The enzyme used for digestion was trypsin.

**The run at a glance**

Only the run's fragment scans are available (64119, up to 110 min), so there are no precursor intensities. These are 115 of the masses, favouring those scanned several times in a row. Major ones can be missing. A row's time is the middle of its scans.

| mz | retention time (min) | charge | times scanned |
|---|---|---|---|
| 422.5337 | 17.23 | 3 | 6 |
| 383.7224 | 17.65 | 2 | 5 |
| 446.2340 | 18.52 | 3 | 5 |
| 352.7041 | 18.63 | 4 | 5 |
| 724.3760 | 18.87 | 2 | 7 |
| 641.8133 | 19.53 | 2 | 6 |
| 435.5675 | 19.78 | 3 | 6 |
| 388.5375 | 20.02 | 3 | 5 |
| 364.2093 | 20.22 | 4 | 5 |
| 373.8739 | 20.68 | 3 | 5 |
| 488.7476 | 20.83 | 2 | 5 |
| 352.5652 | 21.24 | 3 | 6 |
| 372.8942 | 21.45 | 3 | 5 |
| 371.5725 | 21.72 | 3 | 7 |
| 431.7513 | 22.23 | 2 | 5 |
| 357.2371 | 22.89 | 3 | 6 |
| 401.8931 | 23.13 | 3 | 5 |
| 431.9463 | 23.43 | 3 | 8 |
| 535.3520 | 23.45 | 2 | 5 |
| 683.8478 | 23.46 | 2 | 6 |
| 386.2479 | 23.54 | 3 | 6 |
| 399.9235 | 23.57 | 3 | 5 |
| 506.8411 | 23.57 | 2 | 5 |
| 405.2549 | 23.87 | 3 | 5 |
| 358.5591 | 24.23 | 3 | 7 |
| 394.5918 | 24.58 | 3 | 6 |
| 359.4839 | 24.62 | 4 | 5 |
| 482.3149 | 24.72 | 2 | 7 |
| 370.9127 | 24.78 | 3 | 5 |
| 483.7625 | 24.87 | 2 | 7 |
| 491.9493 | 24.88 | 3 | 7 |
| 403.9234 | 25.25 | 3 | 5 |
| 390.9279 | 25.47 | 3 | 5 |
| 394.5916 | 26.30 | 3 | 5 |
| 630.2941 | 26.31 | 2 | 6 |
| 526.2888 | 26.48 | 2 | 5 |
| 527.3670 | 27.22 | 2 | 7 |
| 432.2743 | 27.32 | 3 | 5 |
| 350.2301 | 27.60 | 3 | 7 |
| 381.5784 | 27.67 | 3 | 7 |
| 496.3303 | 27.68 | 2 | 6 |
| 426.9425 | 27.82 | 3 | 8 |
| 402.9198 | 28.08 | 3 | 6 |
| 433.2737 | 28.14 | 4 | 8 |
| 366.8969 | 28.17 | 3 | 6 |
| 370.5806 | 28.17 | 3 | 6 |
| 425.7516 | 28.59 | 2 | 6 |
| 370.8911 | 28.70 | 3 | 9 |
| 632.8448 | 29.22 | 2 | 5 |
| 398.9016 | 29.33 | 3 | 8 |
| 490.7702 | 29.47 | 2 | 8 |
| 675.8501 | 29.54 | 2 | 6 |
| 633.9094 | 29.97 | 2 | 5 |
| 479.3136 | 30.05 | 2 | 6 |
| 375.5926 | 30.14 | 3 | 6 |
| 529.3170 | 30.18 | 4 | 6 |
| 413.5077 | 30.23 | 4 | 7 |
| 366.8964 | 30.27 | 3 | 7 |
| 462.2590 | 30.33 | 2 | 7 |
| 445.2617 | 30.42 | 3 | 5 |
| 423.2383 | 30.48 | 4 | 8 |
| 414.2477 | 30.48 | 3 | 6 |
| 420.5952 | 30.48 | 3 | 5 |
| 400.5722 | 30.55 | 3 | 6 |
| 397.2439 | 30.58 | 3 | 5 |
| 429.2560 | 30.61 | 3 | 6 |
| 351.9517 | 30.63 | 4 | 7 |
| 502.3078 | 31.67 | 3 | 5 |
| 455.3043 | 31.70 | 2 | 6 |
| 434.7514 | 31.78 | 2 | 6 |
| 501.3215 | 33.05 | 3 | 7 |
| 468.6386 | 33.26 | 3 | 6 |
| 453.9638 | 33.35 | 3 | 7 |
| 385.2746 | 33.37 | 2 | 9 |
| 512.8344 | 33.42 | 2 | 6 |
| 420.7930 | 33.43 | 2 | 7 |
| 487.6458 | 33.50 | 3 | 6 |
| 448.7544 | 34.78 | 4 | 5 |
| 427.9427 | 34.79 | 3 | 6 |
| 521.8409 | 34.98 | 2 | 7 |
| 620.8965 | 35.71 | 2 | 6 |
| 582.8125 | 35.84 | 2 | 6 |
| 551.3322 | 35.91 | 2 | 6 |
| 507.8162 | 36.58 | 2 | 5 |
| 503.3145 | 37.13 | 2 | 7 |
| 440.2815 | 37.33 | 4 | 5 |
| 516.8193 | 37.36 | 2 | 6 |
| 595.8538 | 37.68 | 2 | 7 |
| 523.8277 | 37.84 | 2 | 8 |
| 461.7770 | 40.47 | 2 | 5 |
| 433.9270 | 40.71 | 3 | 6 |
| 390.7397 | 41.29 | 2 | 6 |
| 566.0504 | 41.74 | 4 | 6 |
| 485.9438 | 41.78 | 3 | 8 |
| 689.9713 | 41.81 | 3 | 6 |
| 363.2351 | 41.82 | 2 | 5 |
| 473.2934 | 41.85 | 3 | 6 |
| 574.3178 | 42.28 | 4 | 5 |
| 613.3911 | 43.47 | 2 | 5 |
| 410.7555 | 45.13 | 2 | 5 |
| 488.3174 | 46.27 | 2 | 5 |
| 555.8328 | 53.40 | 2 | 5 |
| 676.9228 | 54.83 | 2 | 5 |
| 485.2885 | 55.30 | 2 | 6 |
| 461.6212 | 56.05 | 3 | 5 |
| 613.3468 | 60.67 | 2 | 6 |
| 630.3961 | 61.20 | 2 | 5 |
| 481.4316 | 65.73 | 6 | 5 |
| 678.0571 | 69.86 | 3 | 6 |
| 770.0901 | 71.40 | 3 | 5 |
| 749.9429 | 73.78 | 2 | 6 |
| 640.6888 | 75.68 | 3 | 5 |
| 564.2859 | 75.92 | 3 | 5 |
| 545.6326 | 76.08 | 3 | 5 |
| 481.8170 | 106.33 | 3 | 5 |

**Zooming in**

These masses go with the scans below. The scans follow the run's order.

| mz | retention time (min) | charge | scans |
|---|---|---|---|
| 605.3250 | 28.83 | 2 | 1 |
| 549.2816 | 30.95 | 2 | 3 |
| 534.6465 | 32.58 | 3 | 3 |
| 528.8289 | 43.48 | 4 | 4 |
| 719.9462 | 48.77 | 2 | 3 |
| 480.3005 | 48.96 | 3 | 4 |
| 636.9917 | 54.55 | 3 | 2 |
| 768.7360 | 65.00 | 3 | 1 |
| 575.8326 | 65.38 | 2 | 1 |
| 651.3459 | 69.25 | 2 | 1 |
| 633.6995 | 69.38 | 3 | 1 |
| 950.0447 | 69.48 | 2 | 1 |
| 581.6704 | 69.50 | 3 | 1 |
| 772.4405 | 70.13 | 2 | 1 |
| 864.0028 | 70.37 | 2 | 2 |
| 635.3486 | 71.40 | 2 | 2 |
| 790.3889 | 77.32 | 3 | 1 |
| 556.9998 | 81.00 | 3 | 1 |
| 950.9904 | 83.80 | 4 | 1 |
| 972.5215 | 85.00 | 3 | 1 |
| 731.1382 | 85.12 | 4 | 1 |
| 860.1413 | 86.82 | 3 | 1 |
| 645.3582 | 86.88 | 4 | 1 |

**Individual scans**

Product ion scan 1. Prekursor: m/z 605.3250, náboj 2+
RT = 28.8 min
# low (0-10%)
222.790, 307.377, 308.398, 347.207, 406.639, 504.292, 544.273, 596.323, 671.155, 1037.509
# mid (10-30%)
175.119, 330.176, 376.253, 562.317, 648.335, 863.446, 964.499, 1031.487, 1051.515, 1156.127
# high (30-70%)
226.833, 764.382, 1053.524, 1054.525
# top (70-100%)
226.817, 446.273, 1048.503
Best match: (tmtpro)-AGQ(deam)SDVTAR
Estimated confidence: 0.98
Lower-ranked matches: none found
Marked peaks:
ion	m/z
y_1+	175.119
y_3+	347.207
y_4+	446.273
y_6+	648.335
b_1+	376.253
b_3+	562.317
b_5+	764.382
b_6+	863.446
b_7+	964.499
y_3-NH3+	330.176
y_5-NH3+	544.273
p-H2O++	596.323

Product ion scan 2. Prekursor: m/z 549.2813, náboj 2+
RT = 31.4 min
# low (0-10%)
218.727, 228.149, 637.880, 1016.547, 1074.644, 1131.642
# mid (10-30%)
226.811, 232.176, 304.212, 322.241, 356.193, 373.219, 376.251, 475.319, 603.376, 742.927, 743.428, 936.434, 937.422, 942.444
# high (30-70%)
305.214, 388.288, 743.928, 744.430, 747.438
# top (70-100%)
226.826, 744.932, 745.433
Best match: unidentified

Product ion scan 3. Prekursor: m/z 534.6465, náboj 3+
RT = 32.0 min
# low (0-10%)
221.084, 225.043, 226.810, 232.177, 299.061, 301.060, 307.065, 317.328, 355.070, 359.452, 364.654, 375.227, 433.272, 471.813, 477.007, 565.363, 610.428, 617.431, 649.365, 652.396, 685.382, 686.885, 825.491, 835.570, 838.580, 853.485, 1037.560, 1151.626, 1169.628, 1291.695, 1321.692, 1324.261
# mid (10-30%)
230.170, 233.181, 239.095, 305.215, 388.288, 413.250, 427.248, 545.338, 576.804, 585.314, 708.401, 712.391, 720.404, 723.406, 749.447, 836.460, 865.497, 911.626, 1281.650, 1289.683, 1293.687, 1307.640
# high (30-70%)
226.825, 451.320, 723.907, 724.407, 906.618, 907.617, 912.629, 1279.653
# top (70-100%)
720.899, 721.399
Best match: (tmtpro)-RTYQPSNK(tmtpro)
Estimated confidence: 0.99
Lower-ranked matches: none found
Marked peaks:
ion	m/z
y_1+	451.320
y_2+	565.363
y_3+	652.396
y_4+	749.447
y_4++	375.227
b_4+	853.485
b_4++	427.248
b_2-NH3+	545.338
b_3-NH3+	708.401
b_4-NH3+	836.460
a_4+	825.491
intact tag	305.215

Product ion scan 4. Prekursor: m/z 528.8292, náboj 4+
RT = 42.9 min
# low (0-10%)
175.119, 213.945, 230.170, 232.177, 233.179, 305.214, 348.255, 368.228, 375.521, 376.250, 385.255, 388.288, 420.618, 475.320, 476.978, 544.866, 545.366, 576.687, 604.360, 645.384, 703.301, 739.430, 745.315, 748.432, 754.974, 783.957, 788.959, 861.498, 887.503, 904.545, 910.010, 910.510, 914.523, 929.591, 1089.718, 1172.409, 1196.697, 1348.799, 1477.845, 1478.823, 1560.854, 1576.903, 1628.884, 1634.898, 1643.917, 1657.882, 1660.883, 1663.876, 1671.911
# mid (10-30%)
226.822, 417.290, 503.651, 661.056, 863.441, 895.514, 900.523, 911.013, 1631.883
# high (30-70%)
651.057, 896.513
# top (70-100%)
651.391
Best match: (tmtpro)-AVESGDK(tmtpro)K(tmtpro)PLR
Estimated confidence: 0.99
Lower-ranked matches: none found
Marked peaks:
ion	m/z
y_1+	175.119
y_3+	385.255
y_5+++	417.290
y_8++	754.974
y_8+++	503.651
b_1+	376.250
b_2+	475.320
b_3+	604.360
b_6+	863.441
b_8+++	576.687
y_3-NH3+	368.228
b_9-NH3++	904.545
a_1+	348.255
intact tag	305.214

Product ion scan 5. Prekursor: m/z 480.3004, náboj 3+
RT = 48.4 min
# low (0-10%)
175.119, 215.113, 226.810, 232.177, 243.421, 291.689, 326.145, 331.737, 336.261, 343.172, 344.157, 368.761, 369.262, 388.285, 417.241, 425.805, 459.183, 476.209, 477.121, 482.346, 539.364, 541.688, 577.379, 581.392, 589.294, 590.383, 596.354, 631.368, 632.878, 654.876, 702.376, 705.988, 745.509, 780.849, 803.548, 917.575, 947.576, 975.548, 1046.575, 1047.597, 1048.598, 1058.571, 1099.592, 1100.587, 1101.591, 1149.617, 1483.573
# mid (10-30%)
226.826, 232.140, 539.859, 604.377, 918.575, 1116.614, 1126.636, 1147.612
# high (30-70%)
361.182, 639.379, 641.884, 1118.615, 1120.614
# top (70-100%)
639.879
Best match: (tmtpro)-K(tmtpro)LLDEGR
Estimated confidence: 0.99
Lower-ranked matches: none found
Marked peaks:
ion	m/z
y_1+	175.119
y_2+	232.140
y_3+	361.182
y_4+	476.209
y_5+	589.294
y_6+	702.376
b_1++	369.262
b_2++	425.805
b_3++	482.346
b_4++	539.859
b_5++	604.377
y_2-NH3+	215.113
y_3-H2O+	343.172
y_3-NH3+	344.157
y_4-NH3+	459.183

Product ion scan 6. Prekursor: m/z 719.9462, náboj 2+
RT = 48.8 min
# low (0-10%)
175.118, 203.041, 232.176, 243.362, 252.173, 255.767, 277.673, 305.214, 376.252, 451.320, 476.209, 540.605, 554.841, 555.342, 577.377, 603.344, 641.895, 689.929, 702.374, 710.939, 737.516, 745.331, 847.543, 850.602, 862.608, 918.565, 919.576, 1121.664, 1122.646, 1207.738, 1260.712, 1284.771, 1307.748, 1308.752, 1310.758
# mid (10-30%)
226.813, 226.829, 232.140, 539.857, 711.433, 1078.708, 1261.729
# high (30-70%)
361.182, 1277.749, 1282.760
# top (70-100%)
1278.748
Same neutral mass as scan 5, at another charge and at about the same time. The peaks in common include scan 5's b_4++, y_1+, y_2+, y_3+, y_4+ and y_6+.
Best match: (tmtpro)-K(tmtpro)LLDEGR
Estimated confidence: 0.99
Lower-ranked matches: none found
Marked peaks:
ion	m/z
y_1+	175.118
y_2+	232.140
y_3+	361.182
y_4+	476.209
y_6+	702.374
b_1+	737.516
b_2+	850.602
b_4+	1078.708
b_4++	539.857
b_5+	1207.738
p-H2O++	710.939
p-NH3++	711.433
intact tag	305.214

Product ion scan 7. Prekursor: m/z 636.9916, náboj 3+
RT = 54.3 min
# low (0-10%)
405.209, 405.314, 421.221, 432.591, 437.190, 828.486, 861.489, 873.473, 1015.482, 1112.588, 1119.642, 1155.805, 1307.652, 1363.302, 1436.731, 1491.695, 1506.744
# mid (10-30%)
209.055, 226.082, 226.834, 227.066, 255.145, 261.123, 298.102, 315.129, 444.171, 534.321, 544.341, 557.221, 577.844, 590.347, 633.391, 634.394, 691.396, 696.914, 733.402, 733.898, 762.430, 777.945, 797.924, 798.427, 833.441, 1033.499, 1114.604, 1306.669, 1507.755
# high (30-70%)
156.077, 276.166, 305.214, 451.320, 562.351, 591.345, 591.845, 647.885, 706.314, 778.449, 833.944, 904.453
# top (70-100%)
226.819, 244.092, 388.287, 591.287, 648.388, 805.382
Best match: DQAEK(tmtpro)EVVDWETR
Estimated confidence: 0.99
Lower-ranked matches: none found
Marked peaks:
ion	m/z
y_2+	276.166
y_3+	405.209
y_4+	591.287
y_5+	706.314
y_6+	805.382
y_7+	904.453
y_8+	1033.499
y_9++	733.402
y_10++	797.924
y_11++	833.441
b_2+	244.092
b_3+	315.129
b_4+	444.171
y_8-H2O+	1015.482
b_2-H2O+	226.082
b_2-NH3+	227.066
b_3-NH3+	298.102
internal AEK(tmtpro)	633.391
internal EK(tmtpro)E	691.396
internal AEK(tmtpro)E	762.430
intact tag	305.214
y_9++ iso1	733.898
y_10++ iso1	798.427
y_11++ iso1	833.944

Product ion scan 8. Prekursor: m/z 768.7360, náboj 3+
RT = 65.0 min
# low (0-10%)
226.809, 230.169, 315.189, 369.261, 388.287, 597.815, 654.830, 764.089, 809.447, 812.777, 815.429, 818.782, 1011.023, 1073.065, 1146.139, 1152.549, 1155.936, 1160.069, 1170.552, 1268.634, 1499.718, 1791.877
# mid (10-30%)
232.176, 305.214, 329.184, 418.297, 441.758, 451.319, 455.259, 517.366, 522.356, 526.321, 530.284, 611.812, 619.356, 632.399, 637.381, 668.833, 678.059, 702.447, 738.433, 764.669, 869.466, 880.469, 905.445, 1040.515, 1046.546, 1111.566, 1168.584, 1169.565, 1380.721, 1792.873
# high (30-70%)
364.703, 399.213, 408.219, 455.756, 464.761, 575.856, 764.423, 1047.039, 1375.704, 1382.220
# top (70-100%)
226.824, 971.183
Best match: (tmtpro)-QSHASIMYNVMTDAK(tmtpro)
Estimated confidence: 0.99
Lower-ranked matches: none found
Marked peaks:
ion	m/z
y_1+	451.319
y_2+	522.356
y_3+	637.381
y_4+	738.433
y_5+	869.466
b_3++	329.184
b_4++	364.703
b_5+	815.429
b_5++	408.219
b_6++	464.761
b_7++	530.284
b_8++	611.812
b_9++	668.833
b_5-H2O++	399.213
b_6-H2O++	455.756
intact tag	305.214

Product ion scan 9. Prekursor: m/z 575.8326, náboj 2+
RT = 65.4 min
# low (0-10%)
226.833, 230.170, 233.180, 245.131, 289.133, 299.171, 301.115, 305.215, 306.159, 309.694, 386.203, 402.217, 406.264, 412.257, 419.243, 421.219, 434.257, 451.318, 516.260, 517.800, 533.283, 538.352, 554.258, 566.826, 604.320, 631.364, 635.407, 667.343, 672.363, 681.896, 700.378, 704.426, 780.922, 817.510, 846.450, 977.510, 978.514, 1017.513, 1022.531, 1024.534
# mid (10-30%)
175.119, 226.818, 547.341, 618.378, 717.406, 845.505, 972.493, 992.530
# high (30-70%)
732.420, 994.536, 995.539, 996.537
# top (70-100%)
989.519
Best match: (tmtpro)-ELANLMR
Estimated confidence: 0.99
Lower-ranked matches: none found
Marked peaks:
ion	m/z
y_1+	175.119
y_2+	306.159
y_3+	419.243
y_4+	533.283
y_5+	604.320
y_6+	717.406
b_1+	434.257
b_2+	547.341
b_3+	618.378
b_4+	732.420
b_5+	845.505
y_2-NH3+	289.133
y_3-NH3+	402.217
y_4-NH3+	516.260
y_6-NH3+	700.378
a_1+	406.264
a_4+	704.426
a_5+	817.510
p-H2O++	566.826
internal LAN	299.171
internal LANL	412.257
intact tag	305.215

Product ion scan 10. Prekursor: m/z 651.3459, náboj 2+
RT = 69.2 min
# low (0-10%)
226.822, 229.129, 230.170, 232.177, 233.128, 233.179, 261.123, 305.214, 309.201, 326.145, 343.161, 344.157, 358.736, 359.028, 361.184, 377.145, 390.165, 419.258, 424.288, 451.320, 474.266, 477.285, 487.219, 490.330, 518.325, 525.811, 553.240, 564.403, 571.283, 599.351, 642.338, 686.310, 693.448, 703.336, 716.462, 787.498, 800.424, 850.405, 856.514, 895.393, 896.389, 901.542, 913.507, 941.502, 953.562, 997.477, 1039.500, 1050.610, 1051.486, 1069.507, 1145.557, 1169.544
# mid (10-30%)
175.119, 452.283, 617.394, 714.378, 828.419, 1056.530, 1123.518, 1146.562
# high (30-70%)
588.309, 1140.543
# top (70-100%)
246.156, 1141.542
Best match: (tmtpro)-FFDNIDAR
Estimated confidence: 0.99
Lower-ranked matches: none found
Marked peaks:
ion	m/z
y_1+	175.119
y_2+	246.156
y_3+	361.184
y_4+	474.266
y_5+	588.309
y_6+	703.336
y_7+	850.405
b_1+	452.283
b_2+	599.351
b_3+	714.378
b_4+	828.419
b_5+	941.502
b_6+	1056.530
y_2-NH3+	229.129
y_3-NH3+	344.157
y_5-NH3+	571.283
y_6-NH3+	686.310
b_6-NH3+	1039.500
a_1+	424.288
a_4+	800.424
a_5+	913.507
p-H2O++	642.338
internal DNI	343.161
internal FDN	377.145
intact tag	305.214
Likely interfering peptide: (tmtpro)-NVVVANPPYELK(tmtpro) (3+, m/z 651.06): y_1+ 451.320, b_2+ 518.325, y_2+ 564.403, b_3+ 617.394, y_3+ 693.448, b_4+ 716.462, b_5+ 787.498, y_4+ 856.514, b_6+ 901.542, y_5+ 953.562, y_6+ 1050.610

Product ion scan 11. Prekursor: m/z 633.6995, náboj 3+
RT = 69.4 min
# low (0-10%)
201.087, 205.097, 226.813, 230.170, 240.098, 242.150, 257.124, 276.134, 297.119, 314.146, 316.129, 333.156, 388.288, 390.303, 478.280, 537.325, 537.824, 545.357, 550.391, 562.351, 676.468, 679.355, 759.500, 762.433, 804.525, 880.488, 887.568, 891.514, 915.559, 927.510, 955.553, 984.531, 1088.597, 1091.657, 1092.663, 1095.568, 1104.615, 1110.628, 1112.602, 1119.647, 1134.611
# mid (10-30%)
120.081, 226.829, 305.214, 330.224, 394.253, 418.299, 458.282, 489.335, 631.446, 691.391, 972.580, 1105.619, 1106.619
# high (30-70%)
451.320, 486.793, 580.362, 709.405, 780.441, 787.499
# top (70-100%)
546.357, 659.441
Best match: (tmtpro)-IAGLQQGFAEEK(tmtpro)
Estimated confidence: 0.99
Lower-ranked matches: none found
Marked peaks:
ion	m/z
y_1+	451.320
y_2+	580.362
y_3+	709.405
y_4+	780.441
y_5+	927.510
y_6+	984.531
b_1+	418.299
b_2+	489.335
b_3+	546.357
b_4+	659.441
b_5+	787.499
b_6+	915.559
b_7+	972.580
b_8+	1119.647
y_2-H2O+	562.351
y_3-H2O+	691.391
y_4-H2O+	762.433
y_7-NH3+	1095.568
b_7-NH3+	955.553
a_1+	390.303
a_4+	631.446
a_5+	759.500
a_6+	887.568
a_8+	1091.657
internal AE	201.087
internal GF	205.097
internal LQ	242.150
internal QQ	257.124
internal GFA	276.134
internal QQG	314.146
internal QGF	333.156
imm(F)	120.081
intact tag	305.214
a_8+ iso1	1092.663

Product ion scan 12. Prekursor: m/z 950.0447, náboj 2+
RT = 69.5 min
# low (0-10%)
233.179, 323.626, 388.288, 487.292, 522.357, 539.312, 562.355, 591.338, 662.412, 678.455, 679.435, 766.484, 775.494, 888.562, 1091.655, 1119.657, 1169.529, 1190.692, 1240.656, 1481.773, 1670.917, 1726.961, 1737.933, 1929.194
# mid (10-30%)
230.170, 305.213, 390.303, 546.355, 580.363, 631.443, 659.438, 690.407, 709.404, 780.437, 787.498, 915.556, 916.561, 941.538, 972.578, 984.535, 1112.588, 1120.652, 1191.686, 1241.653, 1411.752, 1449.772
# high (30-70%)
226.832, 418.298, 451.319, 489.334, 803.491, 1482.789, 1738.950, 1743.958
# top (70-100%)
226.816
Same neutral mass as scan 11, in a different charge state and at about the same time. Recurring here: scan 11's b_6+, b_7+, b_8+, y_1+, y_2+, y_3+, y_4+ and y_6+.
Best match: (tmtpro)-IAGLQQGFAEEK(tmtpro)
Estimated confidence: 0.99
Lower-ranked matches: none found
Marked peaks:
ion	m/z
y_1+	451.319
y_2+	580.363
y_3+	709.404
y_4+	780.437
y_6+	984.535
y_7+	1112.588
y_8+	1240.656
y_11+	1481.773
b_1+	418.298
b_2+	489.334
b_3+	546.355
b_4+	659.438
b_5+	787.498
b_6+	915.556
b_7+	972.578
b_8+	1119.657
b_9+	1190.692
y_2-H2O+	562.355
a_1+	390.303
a_4+	631.443
a_8+	1091.655
p-NH3++	941.538
intact tag	305.213
b_6+ iso1	916.561
y_8+ iso1	1241.653

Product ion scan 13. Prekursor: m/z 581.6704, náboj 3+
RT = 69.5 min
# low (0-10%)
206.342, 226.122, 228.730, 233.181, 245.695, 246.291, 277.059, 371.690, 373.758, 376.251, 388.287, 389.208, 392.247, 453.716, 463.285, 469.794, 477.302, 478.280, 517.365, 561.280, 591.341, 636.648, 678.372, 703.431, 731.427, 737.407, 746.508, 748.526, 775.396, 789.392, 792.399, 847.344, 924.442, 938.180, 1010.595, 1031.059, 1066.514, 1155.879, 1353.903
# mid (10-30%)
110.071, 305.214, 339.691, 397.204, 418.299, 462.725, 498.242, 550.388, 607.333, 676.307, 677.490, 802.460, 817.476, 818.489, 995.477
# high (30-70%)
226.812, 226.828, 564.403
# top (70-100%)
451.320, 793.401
Best match: (tmtpro)-ASQADM(ox)AALIK(tmtpro)
Estimated confidence: 0.99
Lower-ranked matches: none found
Marked peaks:
ion	m/z
y_1+	451.320
y_2+	564.403
y_3+	677.490
y_4+	748.526
b_1+	376.251
b_2+	463.285
b_3+	591.341
b_6+	924.442
b_7+	995.477
b_8+	1066.514
intact tag	305.214

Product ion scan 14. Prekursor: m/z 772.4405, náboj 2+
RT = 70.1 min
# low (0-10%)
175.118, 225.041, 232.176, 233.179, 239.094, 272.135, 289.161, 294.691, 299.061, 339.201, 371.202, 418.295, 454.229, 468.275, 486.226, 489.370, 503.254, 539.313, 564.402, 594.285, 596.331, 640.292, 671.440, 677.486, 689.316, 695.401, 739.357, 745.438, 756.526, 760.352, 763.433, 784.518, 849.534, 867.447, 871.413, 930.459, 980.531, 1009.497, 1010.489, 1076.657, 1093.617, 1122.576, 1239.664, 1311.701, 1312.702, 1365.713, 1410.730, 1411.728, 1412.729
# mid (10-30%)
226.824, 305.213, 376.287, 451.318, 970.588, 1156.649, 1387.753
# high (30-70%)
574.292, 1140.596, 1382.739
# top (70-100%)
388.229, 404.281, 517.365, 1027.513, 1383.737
Best match: (tmtpro)-VIPGLADADVGGR
Estimated confidence: 0.99
Lower-ranked matches: none found
Marked peaks:
ion	m/z
y_1+	175.118
y_3+	289.161
y_4+	388.229
y_5+	503.254
y_6+	574.292
y_7+	689.316
y_8+	760.352
y_10+	930.459
y_11+	1027.513
y_12+	1140.596
b_1+	404.281
b_2+	517.365
b_4+	671.440
b_5+	784.518
b_7+	970.588
b_9+	1156.649
y_3-NH3+	272.135
y_4-NH3+	371.202
y_5-NH3+	486.226
y_11-H2O+	1009.497
y_11-NH3+	1010.489
y_12-H2O+	1122.576
a_1+	376.287
a_2+	489.370
a_5+	756.526
p-H2O++	763.433
internal PGLA	339.201
internal PGLAD	454.229
intact tag	305.213
Likely interfering peptide: (tmtpro)-YAGVGDIIK(tmtpro) (2+, m/z 772.47): y_1+ 451.318, b_2+ 539.313, y_2+ 564.402, b_3+ 596.331, y_3+ 677.486, b_4+ 695.401, y_5+ 849.534, b_6+ 867.447, b_7+ 980.531, y_8+ 1076.657, b_8+ 1093.617

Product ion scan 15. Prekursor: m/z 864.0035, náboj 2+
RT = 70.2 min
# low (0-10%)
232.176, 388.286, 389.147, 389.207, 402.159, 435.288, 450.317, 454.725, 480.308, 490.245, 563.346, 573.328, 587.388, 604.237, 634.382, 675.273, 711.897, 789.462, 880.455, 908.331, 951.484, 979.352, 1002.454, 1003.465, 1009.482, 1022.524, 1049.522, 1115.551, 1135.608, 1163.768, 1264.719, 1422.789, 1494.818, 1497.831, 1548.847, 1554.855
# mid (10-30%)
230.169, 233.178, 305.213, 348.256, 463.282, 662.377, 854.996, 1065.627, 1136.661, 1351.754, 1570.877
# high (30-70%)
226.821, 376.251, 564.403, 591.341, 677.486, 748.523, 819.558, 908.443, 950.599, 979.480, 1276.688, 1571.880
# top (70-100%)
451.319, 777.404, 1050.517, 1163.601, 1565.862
Against scan 13, this peptide measures about 16.00 Da lighter. The peaks in common include that scan's b_1+, b_2+, b_3+, y_1+, y_2+, y_3+ and y_4+. Shifted by that mass: that scan's b_6+ to 908.443, b_7+ to 979.480, b_8+ to 1050.517.
Best match: (tmtpro)-ASQADMAALIK(tmtpro)
Estimated confidence: 0.99
Lower-ranked matches: none found
Marked peaks:
ion	m/z
y_1+	451.319
y_2+	564.403
y_3+	677.486
y_4+	748.523
y_5+	819.558
y_6+	950.599
y_7+	1065.627
y_8+	1136.661
y_9+	1264.719
y_10+	1351.754
b_1+	376.251
b_2+	463.282
b_3+	591.341
b_4+	662.377
b_5+	777.404
b_6+	908.443
b_7+	979.480
b_8+	1050.517
b_9+	1163.601
b_10+	1276.688
b_3-H2O+	573.328
a_1+	348.256
a_2+	435.288
a_3+	563.346
a_4+	634.382
a_6+	880.455
a_7+	951.484
a_8+	1022.524
a_9+	1135.608
p-H2O++	854.996
internal ADMA	389.147
internal SQAD	402.159
intact tag	305.213

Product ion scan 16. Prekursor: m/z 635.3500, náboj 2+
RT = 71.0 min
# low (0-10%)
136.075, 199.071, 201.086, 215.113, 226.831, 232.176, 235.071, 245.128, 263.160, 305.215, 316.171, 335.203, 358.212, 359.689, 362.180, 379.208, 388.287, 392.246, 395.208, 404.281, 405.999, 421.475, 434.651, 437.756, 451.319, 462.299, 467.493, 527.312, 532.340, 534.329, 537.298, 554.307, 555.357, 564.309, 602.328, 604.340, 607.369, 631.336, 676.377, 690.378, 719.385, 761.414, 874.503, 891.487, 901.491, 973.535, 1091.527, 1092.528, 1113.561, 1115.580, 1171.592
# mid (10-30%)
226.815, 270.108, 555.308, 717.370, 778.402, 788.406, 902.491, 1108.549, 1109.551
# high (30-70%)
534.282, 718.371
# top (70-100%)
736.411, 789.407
Best match: (tmtpro)-GGDPFIFGR
Estimated confidence: 0.90
Lower-ranked matches: none found
Marked peaks:
ion	m/z
y_3+	379.208
y_6+	736.411
b_3+	534.282
b_4+	631.336
b_5+	778.402
b_6+	891.487
y_2-NH3+	215.113
y_3-NH3+	362.180
y_6-NH3+	719.385
internal GDP	270.108
internal PFI	358.212
intact tag	305.215

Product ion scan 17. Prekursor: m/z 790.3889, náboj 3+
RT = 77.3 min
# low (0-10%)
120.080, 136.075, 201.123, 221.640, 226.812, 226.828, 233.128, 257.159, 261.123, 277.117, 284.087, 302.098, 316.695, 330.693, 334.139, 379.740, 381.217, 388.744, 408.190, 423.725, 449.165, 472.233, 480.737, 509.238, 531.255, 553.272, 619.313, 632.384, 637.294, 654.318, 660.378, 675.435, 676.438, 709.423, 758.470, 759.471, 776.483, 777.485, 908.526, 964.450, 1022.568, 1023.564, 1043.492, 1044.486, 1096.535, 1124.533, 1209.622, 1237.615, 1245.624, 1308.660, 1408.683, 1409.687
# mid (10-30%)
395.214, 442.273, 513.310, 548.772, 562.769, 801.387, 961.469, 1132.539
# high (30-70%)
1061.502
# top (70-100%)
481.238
Best match: (tmtpro)-HAFEGDYLAPYFTAGYSR
Estimated confidence: 0.99
Lower-ranked matches: none found
Marked peaks:
ion	m/z
y_5+	553.272
y_6+	654.318
y_7+	801.387
y_8+	964.450
y_9+	1061.502
y_9++	531.255
y_10+	1132.539
y_11+	1245.624
y_12+	1408.683
b_1+	442.273
b_1++	221.640
b_2+	513.310
b_2++	257.159
b_3+	660.378
b_3++	330.693
b_4++	395.214
b_5++	423.725
b_6+	961.469
b_6++	481.238
b_7+	1124.533
b_7++	562.769
b_8+	1237.615
b_8++	619.313
b_9+	1308.660
y_3-NH3+	408.190
y_6-NH3+	637.294
y_9-H2O+	1043.492
y_9-NH3+	1044.486
b_6-H2O++	472.233
a_3+	632.384
a_7+	1096.535
a_8+	1209.622
internal PY-CO	233.128
internal PY	261.123
internal FE	277.117
internal EGD-H2O	284.087
internal EGD	302.098
internal FEG	334.139
internal FEGD	449.165
internal PYFT	509.238
imm(F)	120.080
imm(Y)	136.075
y_12+ iso1	1409.687

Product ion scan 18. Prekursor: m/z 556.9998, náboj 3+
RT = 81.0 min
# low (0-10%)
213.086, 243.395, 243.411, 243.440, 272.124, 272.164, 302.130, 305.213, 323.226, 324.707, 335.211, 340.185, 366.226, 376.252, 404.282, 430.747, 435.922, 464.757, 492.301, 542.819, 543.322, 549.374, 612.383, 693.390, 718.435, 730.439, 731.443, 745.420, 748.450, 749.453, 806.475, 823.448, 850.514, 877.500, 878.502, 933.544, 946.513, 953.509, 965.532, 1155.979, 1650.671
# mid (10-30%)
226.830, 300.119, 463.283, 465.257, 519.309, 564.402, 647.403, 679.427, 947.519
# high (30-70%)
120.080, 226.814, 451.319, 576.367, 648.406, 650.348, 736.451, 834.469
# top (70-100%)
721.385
Best match: (tmtpro)-VDMALVGDIK(tmtpro)
Estimated confidence: 0.99
Lower-ranked matches: none found
Marked peaks:
ion	m/z
y_1+	451.319
y_2+	564.402
y_3+	679.427
y_4+	736.451
b_1+	404.282
b_2+	519.309
b_3+	650.348
b_4+	721.385
b_5+	834.469
b_6+	933.544
y_4-H2O+	718.435
a_4+	693.390
a_5+	806.475
internal VGD	272.124
intact tag	305.213

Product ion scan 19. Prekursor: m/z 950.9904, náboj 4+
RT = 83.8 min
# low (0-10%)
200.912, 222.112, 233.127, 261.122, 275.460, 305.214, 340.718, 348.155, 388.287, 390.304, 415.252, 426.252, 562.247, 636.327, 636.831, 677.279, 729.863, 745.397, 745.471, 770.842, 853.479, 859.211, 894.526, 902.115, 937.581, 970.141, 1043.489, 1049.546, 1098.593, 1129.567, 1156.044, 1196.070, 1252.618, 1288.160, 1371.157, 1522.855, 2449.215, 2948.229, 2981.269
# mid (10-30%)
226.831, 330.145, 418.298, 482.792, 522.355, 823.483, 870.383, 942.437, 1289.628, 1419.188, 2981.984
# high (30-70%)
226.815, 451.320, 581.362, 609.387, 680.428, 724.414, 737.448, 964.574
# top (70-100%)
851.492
Best match: (tmtpro)-LYVGNLPYSVDDEALHQ(deam)HFAQFGAVDSAK(tmtpro)
Estimated confidence: 0.80
Lower-ranked matches: (tmtpro)-LYVGNLPYSVDDEALHQHFAQ(deam)FGAVDSAK(tmtpro) 0.05; other 0.15
Marked peaks, taking the likeliest candidate:
ion	m/z
y_1+	451.320
y_2+	522.355
y_3+	609.387
y_4+	724.414
y_5+	823.483
y_6+	894.526
y_19++	1196.070
y_23++	1419.188
b_1+	418.298
b_2+	581.362
b_3+	680.428
b_4+	737.448
b_5+	851.492
b_6+	964.574
b_19++	1252.618
y_18-H2O++	1129.567
a_1+	390.304
internal PY-CO	233.127
internal PY	261.122
internal PYS-H2O	330.145
internal PYS	348.155
internal PYSVD	562.247
internal PYSVDD	677.279
intact tag	305.214

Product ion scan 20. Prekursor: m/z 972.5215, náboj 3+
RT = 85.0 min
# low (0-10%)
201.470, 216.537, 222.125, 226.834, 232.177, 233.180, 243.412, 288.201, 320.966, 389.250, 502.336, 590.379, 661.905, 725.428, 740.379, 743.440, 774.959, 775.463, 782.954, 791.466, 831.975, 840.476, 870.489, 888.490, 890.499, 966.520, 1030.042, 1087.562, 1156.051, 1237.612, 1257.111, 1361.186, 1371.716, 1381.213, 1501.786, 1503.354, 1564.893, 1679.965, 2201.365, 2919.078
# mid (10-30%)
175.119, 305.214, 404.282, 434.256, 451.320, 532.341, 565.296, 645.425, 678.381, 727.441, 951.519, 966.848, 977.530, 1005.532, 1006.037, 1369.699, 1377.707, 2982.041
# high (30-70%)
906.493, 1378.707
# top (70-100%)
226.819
Best match: (tmtpro)-EMLLDAM(ox)ENPEK(tmtpro)YPQLTIR
Estimated confidence: 0.99
Lower-ranked matches: none found
Marked peaks:
ion	m/z
y_1+	175.119
y_2+	288.201
y_3+	389.250
y_4+	502.336
y_6+	727.441
y_7+	890.499
y_8++	661.905
y_10++	774.959
y_11++	831.975
y_14++	1005.532
b_1+	434.256
b_2+	565.296
b_3+	678.381
b_4+	791.466
b_5+	906.493
b_6+	977.530
b_5-H2O+	888.490
p-H2O+++	966.520
p-NH3+++	966.848
intact tag	305.214
y_10++ iso1	775.463
y_14++ iso1	1006.037

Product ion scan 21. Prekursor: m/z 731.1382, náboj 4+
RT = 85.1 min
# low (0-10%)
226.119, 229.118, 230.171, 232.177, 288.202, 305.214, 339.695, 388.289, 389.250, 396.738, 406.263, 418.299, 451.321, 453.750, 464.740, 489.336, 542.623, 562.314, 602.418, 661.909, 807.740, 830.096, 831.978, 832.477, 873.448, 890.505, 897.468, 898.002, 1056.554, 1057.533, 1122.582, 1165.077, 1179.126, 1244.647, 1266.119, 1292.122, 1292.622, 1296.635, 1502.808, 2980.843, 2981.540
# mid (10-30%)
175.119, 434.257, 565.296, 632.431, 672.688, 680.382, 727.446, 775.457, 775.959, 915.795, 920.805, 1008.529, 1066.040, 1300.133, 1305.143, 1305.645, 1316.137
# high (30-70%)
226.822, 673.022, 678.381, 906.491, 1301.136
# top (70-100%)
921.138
Relative to scan 20, this peptide measures about 5.98 Da heavier. The peaks in common include scan 20's b_5+, y_1+, y_2+, y_3+, y_6+, y_7+, y_8++ and y_11++. Moved by the same mass, divided by the ion's charge: that scan's y_14++ to 1008.529.
Best match: (tmtpro)-EMLLDAMENPEK(tmtpro)YPQLTIR with a sodium ion in place of a proton (+21.982 Da) (unlocalised)
Estimated confidence: 0.90
Lower-ranked matches: none found
Marked peaks:
ion	m/z
y_1+	175.119
y_2+	288.202
y_3+	389.250
y_6+	727.446
y_7+	890.505
y_8++	661.909
y_11++	831.978
y_14++	1008.529
y_14+++	672.688
y_15++	1066.040
y_16++	1122.582
y_17++	1179.126
y_18++	1244.647
y_18+++	830.096
b_1+	434.257
b_2+	565.296
b_3+	678.381
b_5+	906.491
y_15-NH3++	1057.533
a_1+	406.263
intact tag	305.214
y_14+++ iso1	673.022
y_11++ iso1	832.477

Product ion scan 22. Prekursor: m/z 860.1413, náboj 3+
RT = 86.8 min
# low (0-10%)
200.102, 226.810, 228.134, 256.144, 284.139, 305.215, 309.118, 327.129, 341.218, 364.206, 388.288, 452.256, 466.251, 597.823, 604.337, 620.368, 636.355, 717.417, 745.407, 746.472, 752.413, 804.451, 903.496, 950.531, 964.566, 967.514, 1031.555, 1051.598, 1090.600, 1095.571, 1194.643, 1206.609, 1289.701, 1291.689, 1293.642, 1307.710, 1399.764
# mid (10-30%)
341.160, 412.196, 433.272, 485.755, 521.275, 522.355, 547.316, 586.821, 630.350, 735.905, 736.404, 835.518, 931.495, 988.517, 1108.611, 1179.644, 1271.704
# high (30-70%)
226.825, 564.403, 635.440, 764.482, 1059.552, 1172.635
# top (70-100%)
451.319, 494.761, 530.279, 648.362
Best match: (tmtpro)-QGGTPWGALVQAGSEAEALK(tmtpro)
Estimated confidence: 0.99
Lower-ranked matches: none found
Marked peaks:
ion	m/z
y_1+	451.319
y_2+	564.403
y_3+	635.440
y_4+	764.482
y_5+	835.518
y_6+	964.566
y_7+	1051.598
y_8+	1108.611
y_9+	1179.644
y_10+	1307.710
b_1+	433.272
b_3+	547.316
b_4+	648.362
b_6+	931.495
b_7+	988.517
b_8+	1059.552
b_9+	1172.635
b_10+	1271.704
b_11+	1399.764
y_4-H2O+	746.472
y_8-H2O+	1090.600
y_10-H2O+	1289.701
b_4-H2O+	630.350
a_4+	620.368
a_6+	903.496
a_8+	1031.555
internal QA	200.102
internal VQ	228.134
internal PW-CO	256.144
internal PW	284.139
internal PWG	341.160
internal LVQ	341.218
internal PWGA	412.196
intact tag	305.215

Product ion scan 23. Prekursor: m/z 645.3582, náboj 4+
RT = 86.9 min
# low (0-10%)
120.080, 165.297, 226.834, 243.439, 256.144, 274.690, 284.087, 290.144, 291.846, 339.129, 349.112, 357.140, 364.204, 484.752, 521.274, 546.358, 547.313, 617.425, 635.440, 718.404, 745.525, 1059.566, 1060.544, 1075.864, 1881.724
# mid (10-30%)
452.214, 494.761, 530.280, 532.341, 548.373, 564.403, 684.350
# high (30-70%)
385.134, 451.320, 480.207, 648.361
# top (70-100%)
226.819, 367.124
The same neutral mass as scan 22, at another charge and at about the same time. Recurring here: scan 22's b_3+, b_4+, y_1+, y_2+ and y_3+.
Best match: (tmtpro)-QGGTPWGALVQAGSEAEALK(tmtpro)
Estimated confidence: 0.90
Lower-ranked matches: none found
Marked peaks:
ion	m/z
y_1+	451.320
y_2+	564.403
y_3+	635.440
b_3+	547.313
b_4+	648.361
y_3-H2O+	617.425

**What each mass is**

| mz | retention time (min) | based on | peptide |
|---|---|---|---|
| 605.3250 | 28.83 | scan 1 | (tmtpro)-AGQ(deam)SDVTAR |
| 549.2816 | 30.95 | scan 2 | unknown |
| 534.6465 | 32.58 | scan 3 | (tmtpro)-RTYQPSNK(tmtpro) |
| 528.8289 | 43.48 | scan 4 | (tmtpro)-AVESGDK(tmtpro)K(tmtpro)PLR |
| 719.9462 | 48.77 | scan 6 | (tmtpro)-K(tmtpro)LLDEGR |
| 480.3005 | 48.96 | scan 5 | (tmtpro)-K(tmtpro)LLDEGR |
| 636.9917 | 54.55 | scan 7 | DQAEK(tmtpro)EVVDWETR |
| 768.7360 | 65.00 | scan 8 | (tmtpro)-QSHASIMYNVMTDAK(tmtpro) |
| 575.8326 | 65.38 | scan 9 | (tmtpro)-ELANLMR |
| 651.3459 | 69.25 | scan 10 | (tmtpro)-FFDNIDAR |
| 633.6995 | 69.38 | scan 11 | (tmtpro)-IAGLQQGFAEEK(tmtpro) |
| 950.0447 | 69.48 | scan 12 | (tmtpro)-IAGLQQGFAEEK(tmtpro) |
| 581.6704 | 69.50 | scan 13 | (tmtpro)-ASQADM(ox)AALIK(tmtpro) |
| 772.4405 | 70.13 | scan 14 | (tmtpro)-VIPGLADADVGGR |
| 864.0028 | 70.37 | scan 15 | (tmtpro)-ASQADMAALIK(tmtpro) |
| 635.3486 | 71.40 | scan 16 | (tmtpro)-GGDPFIFGR |
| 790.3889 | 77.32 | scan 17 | (tmtpro)-HAFEGDYLAPYFTAGYSR |
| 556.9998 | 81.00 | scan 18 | (tmtpro)-VDMALVGDIK(tmtpro) |
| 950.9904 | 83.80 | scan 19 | (tmtpro)-LYVGNLPYSVDDEALHQ(deam)HFAQFGAVDSAK(tmtpro) (site uncertain) |
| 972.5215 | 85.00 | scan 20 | (tmtpro)-EMLLDAM(ox)ENPEK(tmtpro)YPQLTIR |
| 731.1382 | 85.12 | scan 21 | (tmtpro)-EMLLDAMENPEK(tmtpro)YPQLTIR, carrying a sodium ion in place of a proton (+21.982 Da) at an undetermined site |
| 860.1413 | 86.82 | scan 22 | (tmtpro)-QGGTPWGALVQAGSEAEALK(tmtpro) |
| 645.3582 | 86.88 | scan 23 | (tmtpro)-QGGTPWGALVQAGSEAEALK(tmtpro) |